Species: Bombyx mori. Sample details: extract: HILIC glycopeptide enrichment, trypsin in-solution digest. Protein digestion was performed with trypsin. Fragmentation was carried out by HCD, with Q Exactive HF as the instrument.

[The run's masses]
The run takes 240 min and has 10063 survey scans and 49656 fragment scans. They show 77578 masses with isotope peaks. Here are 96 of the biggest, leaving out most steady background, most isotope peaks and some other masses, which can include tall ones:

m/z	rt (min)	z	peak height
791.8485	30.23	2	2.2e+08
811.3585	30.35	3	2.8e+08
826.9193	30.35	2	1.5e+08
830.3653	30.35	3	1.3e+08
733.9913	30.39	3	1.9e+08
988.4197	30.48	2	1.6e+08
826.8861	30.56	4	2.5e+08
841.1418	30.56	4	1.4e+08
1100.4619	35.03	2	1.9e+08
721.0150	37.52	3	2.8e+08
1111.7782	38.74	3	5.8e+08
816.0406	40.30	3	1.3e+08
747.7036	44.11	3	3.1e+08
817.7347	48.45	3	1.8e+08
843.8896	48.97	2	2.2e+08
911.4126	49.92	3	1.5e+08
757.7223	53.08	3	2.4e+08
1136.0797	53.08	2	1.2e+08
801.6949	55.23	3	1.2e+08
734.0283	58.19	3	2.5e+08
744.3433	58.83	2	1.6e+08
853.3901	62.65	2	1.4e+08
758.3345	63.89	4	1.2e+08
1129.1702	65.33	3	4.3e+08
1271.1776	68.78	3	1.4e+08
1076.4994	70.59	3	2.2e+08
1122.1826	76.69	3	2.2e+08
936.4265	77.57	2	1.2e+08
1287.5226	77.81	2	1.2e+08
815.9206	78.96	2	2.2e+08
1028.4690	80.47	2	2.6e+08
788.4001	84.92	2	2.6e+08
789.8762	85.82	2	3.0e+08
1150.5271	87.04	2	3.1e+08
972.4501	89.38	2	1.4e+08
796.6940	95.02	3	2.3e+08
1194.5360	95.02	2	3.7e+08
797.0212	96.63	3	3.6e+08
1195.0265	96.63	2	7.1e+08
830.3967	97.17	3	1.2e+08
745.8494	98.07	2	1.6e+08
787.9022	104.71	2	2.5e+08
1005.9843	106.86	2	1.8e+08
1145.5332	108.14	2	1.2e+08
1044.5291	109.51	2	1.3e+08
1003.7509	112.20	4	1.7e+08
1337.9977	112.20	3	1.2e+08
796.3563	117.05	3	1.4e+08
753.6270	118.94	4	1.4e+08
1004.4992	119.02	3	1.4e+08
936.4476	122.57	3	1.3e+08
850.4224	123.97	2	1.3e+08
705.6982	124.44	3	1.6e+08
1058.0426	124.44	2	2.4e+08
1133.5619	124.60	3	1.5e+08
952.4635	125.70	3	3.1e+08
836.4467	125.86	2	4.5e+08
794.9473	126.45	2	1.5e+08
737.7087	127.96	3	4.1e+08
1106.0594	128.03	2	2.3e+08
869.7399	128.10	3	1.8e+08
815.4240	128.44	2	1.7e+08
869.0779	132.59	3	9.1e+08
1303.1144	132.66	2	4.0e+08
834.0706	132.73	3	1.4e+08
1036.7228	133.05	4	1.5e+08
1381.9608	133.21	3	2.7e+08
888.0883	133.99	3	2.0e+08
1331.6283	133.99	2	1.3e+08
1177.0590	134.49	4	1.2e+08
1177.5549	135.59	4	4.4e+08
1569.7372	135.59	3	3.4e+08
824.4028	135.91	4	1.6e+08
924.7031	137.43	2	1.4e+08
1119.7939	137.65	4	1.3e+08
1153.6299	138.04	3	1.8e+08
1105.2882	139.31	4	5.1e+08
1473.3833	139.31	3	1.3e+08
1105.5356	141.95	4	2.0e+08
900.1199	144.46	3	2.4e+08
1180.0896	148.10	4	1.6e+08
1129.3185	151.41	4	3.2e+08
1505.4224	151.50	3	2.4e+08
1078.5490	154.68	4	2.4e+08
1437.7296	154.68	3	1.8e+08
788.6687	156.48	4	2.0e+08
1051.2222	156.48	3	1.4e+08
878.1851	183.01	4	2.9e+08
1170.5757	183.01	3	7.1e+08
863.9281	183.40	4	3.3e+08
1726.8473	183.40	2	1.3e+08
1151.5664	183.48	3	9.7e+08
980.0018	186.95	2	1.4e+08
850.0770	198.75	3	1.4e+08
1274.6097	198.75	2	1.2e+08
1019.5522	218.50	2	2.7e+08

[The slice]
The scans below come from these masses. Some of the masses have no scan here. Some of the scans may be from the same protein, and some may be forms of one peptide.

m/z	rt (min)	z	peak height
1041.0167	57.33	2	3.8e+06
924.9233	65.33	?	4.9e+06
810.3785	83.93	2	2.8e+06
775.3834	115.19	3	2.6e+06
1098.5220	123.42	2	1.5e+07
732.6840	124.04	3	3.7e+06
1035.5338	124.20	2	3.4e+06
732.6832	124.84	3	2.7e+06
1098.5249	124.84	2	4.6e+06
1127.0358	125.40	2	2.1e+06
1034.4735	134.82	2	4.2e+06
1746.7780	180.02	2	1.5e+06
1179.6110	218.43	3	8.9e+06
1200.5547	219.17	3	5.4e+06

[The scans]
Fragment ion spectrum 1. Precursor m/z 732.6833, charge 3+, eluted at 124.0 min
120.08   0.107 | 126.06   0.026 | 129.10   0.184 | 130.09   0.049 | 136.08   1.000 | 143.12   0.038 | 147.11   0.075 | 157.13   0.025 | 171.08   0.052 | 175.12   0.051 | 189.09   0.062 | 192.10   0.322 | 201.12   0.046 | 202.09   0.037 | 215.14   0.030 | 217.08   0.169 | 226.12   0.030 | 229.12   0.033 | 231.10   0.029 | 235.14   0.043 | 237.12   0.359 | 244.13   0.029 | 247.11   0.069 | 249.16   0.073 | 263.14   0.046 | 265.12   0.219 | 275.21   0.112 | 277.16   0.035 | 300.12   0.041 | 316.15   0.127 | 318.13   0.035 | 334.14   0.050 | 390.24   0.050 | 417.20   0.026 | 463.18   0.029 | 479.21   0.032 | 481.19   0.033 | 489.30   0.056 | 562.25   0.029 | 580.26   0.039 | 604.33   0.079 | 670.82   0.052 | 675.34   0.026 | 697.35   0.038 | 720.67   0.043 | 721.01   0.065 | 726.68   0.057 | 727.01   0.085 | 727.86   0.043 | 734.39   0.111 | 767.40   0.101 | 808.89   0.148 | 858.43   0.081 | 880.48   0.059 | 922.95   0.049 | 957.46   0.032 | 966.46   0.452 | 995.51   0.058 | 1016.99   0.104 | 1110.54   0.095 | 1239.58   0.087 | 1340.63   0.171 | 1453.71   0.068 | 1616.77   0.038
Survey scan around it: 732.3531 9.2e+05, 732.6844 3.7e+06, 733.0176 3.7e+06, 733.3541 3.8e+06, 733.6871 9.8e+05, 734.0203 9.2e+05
Interpretation: YTSEVYLTEDDLYDVDKK (99%)
Fragment annotation:
136.08	imm Y
966.46	y16^2+
237.12	a2
265.12	b2
129.10	y1-18
1340.63	y11
217.08	internal SE
808.89	y13^2+
316.15	internal SEV
275.21	y2
1016.99	y17^2+
767.40	y6
1110.54	y9
1239.58	y10
727.01	parent-17^3+
858.43	y14^2+
604.33	y5
147.11	y1
249.16	internal YL-28
247.11	b2-18
1453.71	y12
189.09	internal TS
880.48	y7
995.51	y8
726.68	parent-18^3+
489.30	y4
670.82	y11^2+
171.08	internal TS-18
390.24	y3
334.14	b3-18
922.95	y15^2+
130.09	y1-17
263.14	internal VY
201.12	internal EV-28
235.14	internal VY-28
300.12	internal TSE-18
580.26	b5
1616.77	y13
277.16	internal YL
318.13	internal TSE
229.12	internal EV
481.19	b4
957.46	b8
479.21	internal SEVY
215.14	internal LT
562.25	b5-18
231.10	internal TE
244.13	internal DK
463.18	b4-18
417.20	internal TSEV

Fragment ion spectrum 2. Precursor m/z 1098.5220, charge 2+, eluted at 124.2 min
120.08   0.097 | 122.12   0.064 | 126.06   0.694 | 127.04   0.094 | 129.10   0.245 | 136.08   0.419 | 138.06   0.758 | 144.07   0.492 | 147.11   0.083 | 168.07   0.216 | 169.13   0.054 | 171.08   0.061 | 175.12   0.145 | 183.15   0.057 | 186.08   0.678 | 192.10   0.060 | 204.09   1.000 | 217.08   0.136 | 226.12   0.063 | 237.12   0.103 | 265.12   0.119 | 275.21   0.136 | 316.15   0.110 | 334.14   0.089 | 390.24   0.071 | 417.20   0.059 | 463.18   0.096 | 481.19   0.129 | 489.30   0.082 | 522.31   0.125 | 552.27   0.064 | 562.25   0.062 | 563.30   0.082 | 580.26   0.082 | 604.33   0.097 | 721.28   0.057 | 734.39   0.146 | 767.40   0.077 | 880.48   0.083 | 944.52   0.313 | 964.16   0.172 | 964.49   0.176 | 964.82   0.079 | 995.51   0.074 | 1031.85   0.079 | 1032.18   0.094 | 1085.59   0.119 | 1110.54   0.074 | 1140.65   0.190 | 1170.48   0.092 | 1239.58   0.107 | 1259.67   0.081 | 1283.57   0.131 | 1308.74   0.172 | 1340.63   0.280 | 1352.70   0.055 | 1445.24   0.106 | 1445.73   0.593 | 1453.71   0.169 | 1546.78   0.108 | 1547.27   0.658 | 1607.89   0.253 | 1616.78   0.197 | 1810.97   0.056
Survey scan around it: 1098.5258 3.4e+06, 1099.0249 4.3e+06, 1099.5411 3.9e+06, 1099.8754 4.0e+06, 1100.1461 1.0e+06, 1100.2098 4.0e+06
The same neutral mass as scan 1, at another charge and at about the same time. Shared peaks include that scan's y6, y7, y8, y9, y10, y11, y12 and y13.
Interpretation: YTSEVYLTEDDLYDVDKK (99%)
Fragment annotation:
136.08	imm Y
1340.63	y11
129.10	y1-18
1616.78	y13
1453.71	y12
275.21	y2
481.19	b4
265.12	b2
316.15	internal SEV
1239.58	y10
237.12	a2
604.33	y5
463.18	b4-18
334.14	b3-18
147.11	y1
880.48	y7
489.30	y4
580.26	b5
767.40	y6
1110.54	y9
995.51	y8
390.24	y3
552.27	a5
562.25	b5-18
417.20	internal TSEV

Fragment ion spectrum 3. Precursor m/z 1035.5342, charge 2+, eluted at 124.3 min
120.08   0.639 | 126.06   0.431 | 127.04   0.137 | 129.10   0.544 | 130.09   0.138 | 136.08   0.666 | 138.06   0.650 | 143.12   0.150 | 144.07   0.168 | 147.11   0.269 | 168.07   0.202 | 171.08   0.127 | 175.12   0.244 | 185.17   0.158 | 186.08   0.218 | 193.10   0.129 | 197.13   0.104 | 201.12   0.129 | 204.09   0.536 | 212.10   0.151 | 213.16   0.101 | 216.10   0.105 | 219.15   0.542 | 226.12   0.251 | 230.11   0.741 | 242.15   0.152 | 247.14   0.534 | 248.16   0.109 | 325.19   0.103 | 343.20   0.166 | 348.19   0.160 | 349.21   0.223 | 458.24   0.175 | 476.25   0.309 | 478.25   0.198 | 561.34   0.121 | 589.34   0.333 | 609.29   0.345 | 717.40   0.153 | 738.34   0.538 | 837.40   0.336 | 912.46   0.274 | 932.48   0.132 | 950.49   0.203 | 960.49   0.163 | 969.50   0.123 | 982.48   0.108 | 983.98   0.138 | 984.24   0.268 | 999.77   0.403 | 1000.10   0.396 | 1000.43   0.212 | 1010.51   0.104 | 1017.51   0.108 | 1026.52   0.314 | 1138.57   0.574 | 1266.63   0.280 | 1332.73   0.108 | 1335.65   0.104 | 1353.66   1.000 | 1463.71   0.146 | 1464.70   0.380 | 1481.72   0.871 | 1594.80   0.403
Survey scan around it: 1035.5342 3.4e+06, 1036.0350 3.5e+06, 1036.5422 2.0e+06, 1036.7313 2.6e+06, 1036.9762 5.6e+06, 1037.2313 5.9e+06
Interpretation: FVTQIQSQTSLVEMETTK (99%)
Fragment annotation:
1353.66	y12
1481.72	y13
230.11	internal TQ
120.08	imm F
1138.57	y10
129.10	y1-18
219.15	a2
738.34	y6
247.14	b2
1594.80	y14
1464.70	y13-17
609.29	y5
837.40	y7
589.34	b5
1026.52	parent-18^2+
476.25	b4
1266.63	y11
912.46	y16^2+
147.11	y1
349.21	y3
950.49	y8
478.25	y4
458.24	b4-18
343.20	internal TQI
348.19	b3
185.17	internal LV-28
717.40	b6
242.15	internal QI
212.10	internal TQ-18
1463.71	y13-18
130.09	y1-17
932.48	b8
201.12	internal VT
561.34	a5
248.16	y2
1332.73	b12
216.10	internal QS
1335.65	y12-18
325.19	internal TQI-18
213.16	internal LV

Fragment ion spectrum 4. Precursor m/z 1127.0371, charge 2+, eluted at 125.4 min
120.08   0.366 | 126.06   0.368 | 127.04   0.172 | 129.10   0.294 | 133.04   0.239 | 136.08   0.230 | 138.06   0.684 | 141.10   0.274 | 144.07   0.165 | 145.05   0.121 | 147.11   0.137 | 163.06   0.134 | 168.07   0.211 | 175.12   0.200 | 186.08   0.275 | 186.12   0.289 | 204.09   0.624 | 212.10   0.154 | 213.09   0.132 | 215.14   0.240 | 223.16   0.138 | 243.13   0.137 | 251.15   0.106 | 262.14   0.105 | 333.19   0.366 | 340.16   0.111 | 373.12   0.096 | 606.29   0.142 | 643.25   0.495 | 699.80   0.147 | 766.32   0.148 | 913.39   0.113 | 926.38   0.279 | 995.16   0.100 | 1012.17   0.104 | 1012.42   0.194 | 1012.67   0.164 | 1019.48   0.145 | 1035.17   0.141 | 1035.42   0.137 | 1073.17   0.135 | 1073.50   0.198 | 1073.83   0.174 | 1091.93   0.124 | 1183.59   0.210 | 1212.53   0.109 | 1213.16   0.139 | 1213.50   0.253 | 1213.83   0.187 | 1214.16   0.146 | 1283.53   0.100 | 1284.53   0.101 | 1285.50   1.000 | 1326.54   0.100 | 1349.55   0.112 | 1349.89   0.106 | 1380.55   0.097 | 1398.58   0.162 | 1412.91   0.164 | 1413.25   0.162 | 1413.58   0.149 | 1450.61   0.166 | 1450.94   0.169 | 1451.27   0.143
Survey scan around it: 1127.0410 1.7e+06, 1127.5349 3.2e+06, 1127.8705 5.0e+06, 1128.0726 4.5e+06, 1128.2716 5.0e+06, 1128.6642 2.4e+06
Interpretation: no reliable match

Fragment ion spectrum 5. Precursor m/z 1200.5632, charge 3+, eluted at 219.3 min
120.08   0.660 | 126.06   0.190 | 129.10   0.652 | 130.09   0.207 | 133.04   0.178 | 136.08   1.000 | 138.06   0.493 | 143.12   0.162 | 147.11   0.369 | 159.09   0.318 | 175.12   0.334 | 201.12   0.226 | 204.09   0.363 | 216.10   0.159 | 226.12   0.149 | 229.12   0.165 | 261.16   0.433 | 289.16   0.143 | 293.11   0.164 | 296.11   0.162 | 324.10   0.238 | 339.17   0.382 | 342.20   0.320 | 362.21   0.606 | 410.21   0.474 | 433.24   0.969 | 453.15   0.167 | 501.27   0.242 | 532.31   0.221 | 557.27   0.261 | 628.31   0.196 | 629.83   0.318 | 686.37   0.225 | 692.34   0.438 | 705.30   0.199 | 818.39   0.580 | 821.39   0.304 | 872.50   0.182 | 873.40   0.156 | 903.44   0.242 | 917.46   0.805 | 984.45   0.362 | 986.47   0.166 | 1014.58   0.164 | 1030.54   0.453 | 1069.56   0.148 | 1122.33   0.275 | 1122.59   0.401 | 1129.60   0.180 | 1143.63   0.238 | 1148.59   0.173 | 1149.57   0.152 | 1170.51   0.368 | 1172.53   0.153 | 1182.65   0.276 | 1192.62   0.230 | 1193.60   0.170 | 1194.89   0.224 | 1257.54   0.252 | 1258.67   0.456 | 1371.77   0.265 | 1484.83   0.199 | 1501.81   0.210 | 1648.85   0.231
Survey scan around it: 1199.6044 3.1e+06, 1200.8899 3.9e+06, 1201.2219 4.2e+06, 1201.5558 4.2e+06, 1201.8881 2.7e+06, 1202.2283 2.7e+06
Interpretation: TFHDFGIVILDILYC[Carbamidomethyl]YEENSGEYEC[Carbamidomethyl]VATNK (99%)
Fragment annotation:
136.08	imm Y
433.24	y4
917.46	b8
120.08	imm F
129.10	y1-18
362.21	y3
818.39	b7
1030.54	b9
692.34	y6
261.16	y2
147.11	y1
1170.51	y10
984.45	y8
342.20	internal ILD
629.83	b11^2+
821.39	y7
1257.54	y11
324.10	internal YC[Carbamidomethyl]
1143.63	b10
201.12	internal LD-28
686.37	b12^2+
1194.89	parent-17^3+
532.31	y5
130.09	y1-17
1484.83	b13
705.30	b6
133.04	imm C(cam)
453.15	internal C[Carbamidomethyl]YE
229.12	internal LD
293.11	internal YE
296.11	internal YC[Carbamidomethyl]-28
216.10	internal TN

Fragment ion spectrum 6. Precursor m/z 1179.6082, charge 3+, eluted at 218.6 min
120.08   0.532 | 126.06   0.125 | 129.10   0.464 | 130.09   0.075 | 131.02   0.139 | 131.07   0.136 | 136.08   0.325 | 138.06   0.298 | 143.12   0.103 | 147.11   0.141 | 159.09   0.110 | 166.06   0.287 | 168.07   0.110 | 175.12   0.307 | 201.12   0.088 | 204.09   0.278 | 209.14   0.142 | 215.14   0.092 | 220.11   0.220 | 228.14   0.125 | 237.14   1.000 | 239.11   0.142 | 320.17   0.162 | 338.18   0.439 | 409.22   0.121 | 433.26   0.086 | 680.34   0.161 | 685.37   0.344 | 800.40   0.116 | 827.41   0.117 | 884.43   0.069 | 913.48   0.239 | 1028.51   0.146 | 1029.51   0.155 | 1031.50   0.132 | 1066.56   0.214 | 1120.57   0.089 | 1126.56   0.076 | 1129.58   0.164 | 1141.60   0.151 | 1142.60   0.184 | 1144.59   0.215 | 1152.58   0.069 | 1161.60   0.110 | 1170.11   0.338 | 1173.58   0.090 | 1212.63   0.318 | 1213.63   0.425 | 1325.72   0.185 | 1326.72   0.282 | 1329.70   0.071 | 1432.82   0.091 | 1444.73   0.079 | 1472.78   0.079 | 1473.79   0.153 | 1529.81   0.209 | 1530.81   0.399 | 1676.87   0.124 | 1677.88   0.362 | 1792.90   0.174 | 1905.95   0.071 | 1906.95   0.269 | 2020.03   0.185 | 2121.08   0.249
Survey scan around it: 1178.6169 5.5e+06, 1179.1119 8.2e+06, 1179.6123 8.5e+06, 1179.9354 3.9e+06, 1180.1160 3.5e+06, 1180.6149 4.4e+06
Interpretation: HNGRPFATGSRVHTLNDFGFIALDIDYIYAR (90%)
Fragment annotation:
120.08	imm F
338.18	internal VHT
1213.63	y10 13C
685.37	y5
1170.11	y20-17^2+
136.08	imm Y
1212.63	y10
175.12	y1
1326.72	y11 13C
913.48	y7
1529.81	y13
1325.72	y11
1142.60	y9 13C
320.17	internal VHT-18
1029.51	y8 13C
1141.60	y9
1028.51	y8
1676.87	y14
409.22	y3
800.40	y6
1120.57	y19-17^2+
1472.78	y12
1905.95	y16

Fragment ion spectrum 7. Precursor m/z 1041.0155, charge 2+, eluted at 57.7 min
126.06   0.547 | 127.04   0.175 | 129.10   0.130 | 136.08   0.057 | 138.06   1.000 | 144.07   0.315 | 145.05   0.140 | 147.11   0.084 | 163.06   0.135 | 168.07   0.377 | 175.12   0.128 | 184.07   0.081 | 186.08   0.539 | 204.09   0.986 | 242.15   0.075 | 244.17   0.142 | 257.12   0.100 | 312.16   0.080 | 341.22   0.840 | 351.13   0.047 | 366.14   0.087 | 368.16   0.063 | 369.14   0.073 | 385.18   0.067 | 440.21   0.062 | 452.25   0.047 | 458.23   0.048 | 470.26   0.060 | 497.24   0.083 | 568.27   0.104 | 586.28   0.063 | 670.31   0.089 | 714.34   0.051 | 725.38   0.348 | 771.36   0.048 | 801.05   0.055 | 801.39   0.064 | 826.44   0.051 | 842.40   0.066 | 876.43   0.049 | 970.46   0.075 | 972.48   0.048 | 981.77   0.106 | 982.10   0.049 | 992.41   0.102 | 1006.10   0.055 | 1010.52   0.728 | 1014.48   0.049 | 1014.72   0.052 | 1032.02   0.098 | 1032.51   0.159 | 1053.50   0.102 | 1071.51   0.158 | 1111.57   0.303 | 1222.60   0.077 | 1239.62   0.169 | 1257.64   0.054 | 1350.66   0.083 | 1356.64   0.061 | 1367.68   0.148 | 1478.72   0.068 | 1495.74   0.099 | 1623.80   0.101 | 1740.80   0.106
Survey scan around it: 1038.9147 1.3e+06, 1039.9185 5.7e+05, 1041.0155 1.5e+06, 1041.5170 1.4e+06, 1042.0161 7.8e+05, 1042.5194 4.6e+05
Interpretation: ESLQGAQQQTPSTPSAEPPK (99%)
Fragment annotation:
341.22	y3
1010.52	y10
725.38	y7
1111.57	y11
1239.62	y12
1071.51	b10
1367.68	y13
244.17	y2
129.10	y1-18
1740.80	b17
568.27	b6-18
1053.50	b10-18
1623.80	y16
257.12	internal QQ
1495.74	y14
147.11	y1
1350.66	y13-17
497.24	b5-18
312.16	b3-18
1222.60	y12-17
970.46	b9
242.15	internal LQ
1478.72	y14-17
842.40	b8
586.28	b6
440.21	b4-18
1356.64	b13
470.26	y4
714.34	b7
826.44	y8
876.43	y17^2+
458.23	b4
452.25	y4-18

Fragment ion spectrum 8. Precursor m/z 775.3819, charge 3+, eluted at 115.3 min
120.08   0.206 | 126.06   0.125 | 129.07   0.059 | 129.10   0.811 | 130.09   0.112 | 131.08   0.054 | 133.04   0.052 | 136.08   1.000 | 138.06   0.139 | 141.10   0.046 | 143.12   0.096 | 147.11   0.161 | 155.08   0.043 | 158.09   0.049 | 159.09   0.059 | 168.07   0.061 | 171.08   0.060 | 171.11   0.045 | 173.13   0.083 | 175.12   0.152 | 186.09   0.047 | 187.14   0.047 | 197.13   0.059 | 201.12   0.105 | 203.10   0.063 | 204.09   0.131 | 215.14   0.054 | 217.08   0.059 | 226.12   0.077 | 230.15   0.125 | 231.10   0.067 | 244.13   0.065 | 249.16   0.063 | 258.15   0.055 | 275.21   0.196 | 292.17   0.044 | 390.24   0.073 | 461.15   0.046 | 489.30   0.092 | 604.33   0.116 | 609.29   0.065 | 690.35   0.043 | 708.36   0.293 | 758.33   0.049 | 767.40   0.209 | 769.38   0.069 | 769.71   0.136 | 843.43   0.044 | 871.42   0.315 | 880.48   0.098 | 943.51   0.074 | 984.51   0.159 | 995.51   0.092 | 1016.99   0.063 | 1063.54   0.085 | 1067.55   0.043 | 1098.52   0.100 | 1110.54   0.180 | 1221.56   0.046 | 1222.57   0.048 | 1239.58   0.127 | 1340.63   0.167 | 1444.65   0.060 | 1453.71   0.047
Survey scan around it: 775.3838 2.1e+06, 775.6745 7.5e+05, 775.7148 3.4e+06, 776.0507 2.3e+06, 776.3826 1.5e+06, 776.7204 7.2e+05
Against scan 2, the neutral mass is about 128.09 Da heavier. The peaks in common include that scan's y5, y6, y7, y8, y9, y10, y11 and y12. Moved by the same mass: scan 2's b4 to 609.29 (b5 here), b5 to 708.36 (b6 here).
Interpretation: KYTSEVYLTEDDLYDVDKK (99%)
Fragment annotation:
136.08	imm Y
129.10	y1-18
871.42	b7
708.36	b6
767.40	y6
275.21	y2
1110.54	y9
1340.63	y11
147.11	y1
984.51	b8
769.71	parent-17^3+
1239.58	y10
604.33	y5
130.09	y1-17
1098.52	y18^2+
880.48	y7
995.51	y8
489.30	y4
390.24	y3
769.38	parent-18^3+
231.10	internal TE
609.29	b5
244.13	internal DK
203.10	internal TE-28
1016.99	y17^2+
1444.65	b12
197.13	internal LT-18
217.08	internal SE
215.14	internal LT
1222.57	y10-18 13C
1453.71	y12
187.14	internal LT-28
1221.56	y10-18
461.15	internal TEDD
292.17	b2
843.43	a7
690.35	b6-18
1067.55	b9-18

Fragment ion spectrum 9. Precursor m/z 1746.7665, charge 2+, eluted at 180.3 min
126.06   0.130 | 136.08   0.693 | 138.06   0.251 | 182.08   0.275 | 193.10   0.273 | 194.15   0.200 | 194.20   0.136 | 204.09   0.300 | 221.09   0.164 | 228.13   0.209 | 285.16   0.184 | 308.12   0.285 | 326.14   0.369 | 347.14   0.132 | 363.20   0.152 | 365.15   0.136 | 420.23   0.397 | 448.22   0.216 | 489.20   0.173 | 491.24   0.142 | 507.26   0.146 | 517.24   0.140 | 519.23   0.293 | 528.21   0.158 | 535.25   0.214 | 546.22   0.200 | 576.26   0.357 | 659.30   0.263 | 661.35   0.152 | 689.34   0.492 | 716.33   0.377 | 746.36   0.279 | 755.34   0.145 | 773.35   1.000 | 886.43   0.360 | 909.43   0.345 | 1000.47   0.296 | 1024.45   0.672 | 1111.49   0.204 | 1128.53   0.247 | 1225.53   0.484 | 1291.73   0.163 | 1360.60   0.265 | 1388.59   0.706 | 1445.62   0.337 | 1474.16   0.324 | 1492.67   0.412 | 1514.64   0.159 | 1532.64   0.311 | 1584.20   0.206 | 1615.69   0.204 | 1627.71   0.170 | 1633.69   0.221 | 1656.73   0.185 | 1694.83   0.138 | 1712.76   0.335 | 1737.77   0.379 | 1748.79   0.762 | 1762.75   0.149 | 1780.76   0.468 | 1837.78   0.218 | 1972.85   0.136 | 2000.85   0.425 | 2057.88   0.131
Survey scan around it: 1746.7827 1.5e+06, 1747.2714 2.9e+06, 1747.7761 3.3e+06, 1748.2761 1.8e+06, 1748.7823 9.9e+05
Interpretation: FTPIY[Phospho]DFGYVAM[Oxidation]NFGWVYPEDSGEYLC[Carbamidomethyl]R (35%); or FT[Phospho]PIYDFGYVAM[Oxidation]NFGWVYPEDSGEYLC[Carbamidomethyl]R (10%); or FTPIYDFGY[Phospho]VAM[Oxidation]NFGWVYPEDSGEYLC[Carbamidomethyl]R (5%)
The peaks do not settle the modification site.
Fragment annotation, assuming the first:
1388.59	y11
136.08	imm Y
1225.53	y10
1712.76	y14-18
1615.69	b13
1656.73	y13-17
1762.75	b14

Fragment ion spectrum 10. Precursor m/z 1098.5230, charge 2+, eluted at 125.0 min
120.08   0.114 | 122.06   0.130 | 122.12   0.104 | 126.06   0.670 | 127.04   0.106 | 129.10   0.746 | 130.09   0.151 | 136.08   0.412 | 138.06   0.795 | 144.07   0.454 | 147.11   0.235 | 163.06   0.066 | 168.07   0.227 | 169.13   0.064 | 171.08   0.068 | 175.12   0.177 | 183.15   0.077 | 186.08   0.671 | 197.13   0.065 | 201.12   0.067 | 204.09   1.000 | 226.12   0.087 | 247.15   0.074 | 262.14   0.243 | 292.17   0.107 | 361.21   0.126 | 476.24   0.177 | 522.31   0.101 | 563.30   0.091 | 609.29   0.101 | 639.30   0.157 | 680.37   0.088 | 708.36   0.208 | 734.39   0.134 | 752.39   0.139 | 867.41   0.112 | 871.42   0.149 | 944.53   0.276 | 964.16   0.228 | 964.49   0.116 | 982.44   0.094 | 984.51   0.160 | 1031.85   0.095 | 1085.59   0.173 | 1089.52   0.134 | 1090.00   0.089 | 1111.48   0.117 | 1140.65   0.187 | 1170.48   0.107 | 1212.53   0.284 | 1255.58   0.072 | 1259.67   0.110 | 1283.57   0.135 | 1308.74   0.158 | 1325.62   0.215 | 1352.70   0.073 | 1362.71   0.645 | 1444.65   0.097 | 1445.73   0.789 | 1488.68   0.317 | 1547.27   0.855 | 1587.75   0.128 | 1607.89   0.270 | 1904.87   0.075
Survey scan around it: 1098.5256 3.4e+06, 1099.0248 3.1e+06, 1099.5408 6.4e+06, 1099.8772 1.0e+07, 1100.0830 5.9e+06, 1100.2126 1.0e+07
Against scan 8, the neutral mass is about 128.09 Da lighter. Recurring here: scan 8's b2, b5, b6, b7, b8, b12 and y1. Shifted by that mass: that scan's y3 to 262.14 (y2 here), y4 to 361.21 (y3 here), y5 to 476.24 (y4 here), y6 to 639.30 (y5 here), y7 to 752.39 (y6 here).
Interpretation: KYTSEVYLTEDDLYDVDK (99%)
Fragment annotation:
129.10	y1-18
136.08	imm Y
1488.68	y12
1212.53	y10
262.14	y2
147.11	y1
1325.62	y11
708.36	b6
476.24	y4
984.51	b8
639.30	y5
130.09	y1-17
871.42	b7
752.39	y6
1089.52	parent-18^2+
1587.75	y13
361.21	y3
1111.48	y9
867.41	y7
292.17	b2
609.29	b5
1444.65	b12
982.44	y8
1090.00	parent-17^2+
680.37	a6
1904.87	y16

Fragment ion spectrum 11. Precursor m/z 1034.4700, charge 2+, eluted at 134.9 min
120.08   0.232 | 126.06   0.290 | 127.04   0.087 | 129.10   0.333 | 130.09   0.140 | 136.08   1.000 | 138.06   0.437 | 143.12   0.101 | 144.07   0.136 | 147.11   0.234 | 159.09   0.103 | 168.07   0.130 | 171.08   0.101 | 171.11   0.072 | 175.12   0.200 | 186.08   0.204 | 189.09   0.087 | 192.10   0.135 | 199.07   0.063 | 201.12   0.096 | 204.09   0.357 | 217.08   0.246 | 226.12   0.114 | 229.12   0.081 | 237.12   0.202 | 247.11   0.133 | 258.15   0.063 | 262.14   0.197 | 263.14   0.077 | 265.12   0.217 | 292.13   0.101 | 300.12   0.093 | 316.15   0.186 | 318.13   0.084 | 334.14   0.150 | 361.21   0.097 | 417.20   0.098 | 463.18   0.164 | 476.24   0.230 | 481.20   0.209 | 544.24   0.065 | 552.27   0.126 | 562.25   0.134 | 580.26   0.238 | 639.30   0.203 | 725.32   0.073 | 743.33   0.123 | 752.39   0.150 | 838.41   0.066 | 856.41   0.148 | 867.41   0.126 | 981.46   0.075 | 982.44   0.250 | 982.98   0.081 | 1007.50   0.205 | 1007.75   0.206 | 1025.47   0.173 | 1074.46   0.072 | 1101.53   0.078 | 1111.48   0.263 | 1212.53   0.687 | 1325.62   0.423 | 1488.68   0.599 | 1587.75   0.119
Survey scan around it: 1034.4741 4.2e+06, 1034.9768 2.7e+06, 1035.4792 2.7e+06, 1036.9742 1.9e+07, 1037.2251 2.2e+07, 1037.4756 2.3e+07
Relative to scan 1, the neutral mass is about 128.10 Da lighter. Recurring here: that scan's b2, b4, b5 and y1. Shifted by that mass: that scan's y3 to 262.14 (y2 here), y4 to 361.21 (y3 here), y5 to 476.24 (y4 here), y6 to 639.30 (y5 here), y7 to 752.39 (y6 here).
Interpretation: YTSEVYLTEDDLYDVDK (99%)
Fragment annotation:
136.08	imm Y
1212.53	y10
1488.68	y12
1325.62	y11
129.10	y1-18
1111.48	y9
982.44	y8
217.08	internal SE
580.26	b5
147.11	y1
476.24	y4
265.12	b2
481.20	b4
639.30	y5
237.12	a2
262.14	y2
316.15	internal SEV
1025.47	parent-18^2+
463.18	b4-18
752.39	y6
334.14	b3-18
856.41	b7
130.09	y1-17
562.25	b5-18
247.11	b2-18
552.27	a5
867.41	y7
743.33	b6
1587.75	y13
171.08	internal TS-18
417.20	internal TSEV
361.21	y3
201.12	internal EV-28
300.12	internal TSE-18
189.09	internal TS
318.13	internal TSE
229.12	internal EV
263.14	internal VY
725.32	b6-18
838.41	b7-18
199.07	internal SE-18

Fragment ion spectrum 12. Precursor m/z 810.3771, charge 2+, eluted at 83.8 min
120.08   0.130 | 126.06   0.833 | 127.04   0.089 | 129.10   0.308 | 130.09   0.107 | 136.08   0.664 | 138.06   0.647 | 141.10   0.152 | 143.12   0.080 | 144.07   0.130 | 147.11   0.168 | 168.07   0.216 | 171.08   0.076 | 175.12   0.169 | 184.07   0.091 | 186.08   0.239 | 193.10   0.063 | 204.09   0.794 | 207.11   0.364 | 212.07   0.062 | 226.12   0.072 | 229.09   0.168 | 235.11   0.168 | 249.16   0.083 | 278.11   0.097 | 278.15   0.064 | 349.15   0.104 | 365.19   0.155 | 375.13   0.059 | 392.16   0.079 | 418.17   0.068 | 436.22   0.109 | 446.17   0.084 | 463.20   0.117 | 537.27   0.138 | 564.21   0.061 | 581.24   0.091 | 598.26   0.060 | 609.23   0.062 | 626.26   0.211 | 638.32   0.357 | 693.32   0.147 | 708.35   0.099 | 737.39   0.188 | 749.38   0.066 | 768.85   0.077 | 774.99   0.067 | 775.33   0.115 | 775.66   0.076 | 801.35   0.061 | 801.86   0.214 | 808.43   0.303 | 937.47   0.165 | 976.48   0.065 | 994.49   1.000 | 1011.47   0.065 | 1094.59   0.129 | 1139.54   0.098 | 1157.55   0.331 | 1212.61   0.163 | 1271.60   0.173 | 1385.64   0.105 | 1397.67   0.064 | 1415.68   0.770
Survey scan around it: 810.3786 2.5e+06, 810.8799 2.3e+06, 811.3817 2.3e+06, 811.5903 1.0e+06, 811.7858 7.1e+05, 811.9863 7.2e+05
Interpretation: AYNNYGEAVTTASMK (99%)
Fragment annotation:
994.49	y10
136.08	imm Y
207.11	a2
638.32	y6
1157.55	y11
129.10	y1-18
808.43	y8
801.86	parent-17^2+
626.26	b5
737.39	y7
1271.60	y12
147.11	y1
235.11	b2
229.09	internal NN
937.47	y9
365.19	y3
693.32	y13^2+
537.27	y5
463.20	b4
436.22	y4
130.09	y1-17
1385.64	y13
349.15	b3
1139.54	y11-18
278.11	internal YN
446.17	b4-17
392.16	internal YNN
976.48	y10-18
278.15	y2
609.23	b5-17
598.26	a5

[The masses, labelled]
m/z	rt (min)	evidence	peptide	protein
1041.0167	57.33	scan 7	ESLQGAQQQTPSTPSAEPPK	Bmkettin
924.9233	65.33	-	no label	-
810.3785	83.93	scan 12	AYNNYGEAVTTASMK	Bmkettin
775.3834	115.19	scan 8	KYTSEVYLTEDDLYDVDKK	Bmkettin
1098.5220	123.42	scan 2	YTSEVYLTEDDLYDVDKK	Bmkettin
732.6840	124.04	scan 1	YTSEVYLTEDDLYDVDKK	Bmkettin
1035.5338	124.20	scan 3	FVTQIQSQTSLVEMETTK	Bmkettin
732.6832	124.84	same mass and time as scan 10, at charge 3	KYTSEVYLTEDDLYDVDK	Bmkettin
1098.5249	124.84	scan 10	KYTSEVYLTEDDLYDVDK	Bmkettin
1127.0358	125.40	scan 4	no label	-
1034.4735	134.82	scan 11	YTSEVYLTEDDLYDVDK	Bmkettin
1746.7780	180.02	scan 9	FTPIY[Phospho]DFGYVAM[Oxidation]NFGWVYPEDSGEYLC[Carbamidomethyl]R (only a guess)	Bmkettin, if the peptide is right
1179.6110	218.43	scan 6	HNGRPFATGSRVHTLNDFGFIALDIDYIYAR	Bmkettin
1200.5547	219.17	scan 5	TFHDFGIVILDILYC[Carbamidomethyl]YEENSGEYEC[Carbamidomethyl]VATNK	Bmkettin

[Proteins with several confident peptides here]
- Scans 1, 2, 3, 5, 6, 7, 8, 10, 11 and 12: 9 peptides of KETTIN (Bmkettin, Q8T103). These scans cover residues 3265-3284, 3334-3363, 3499-3513, 3735-3765, 3954-3972 and 3977-3994 of its 4816 residues. Scan 9 may belong here too.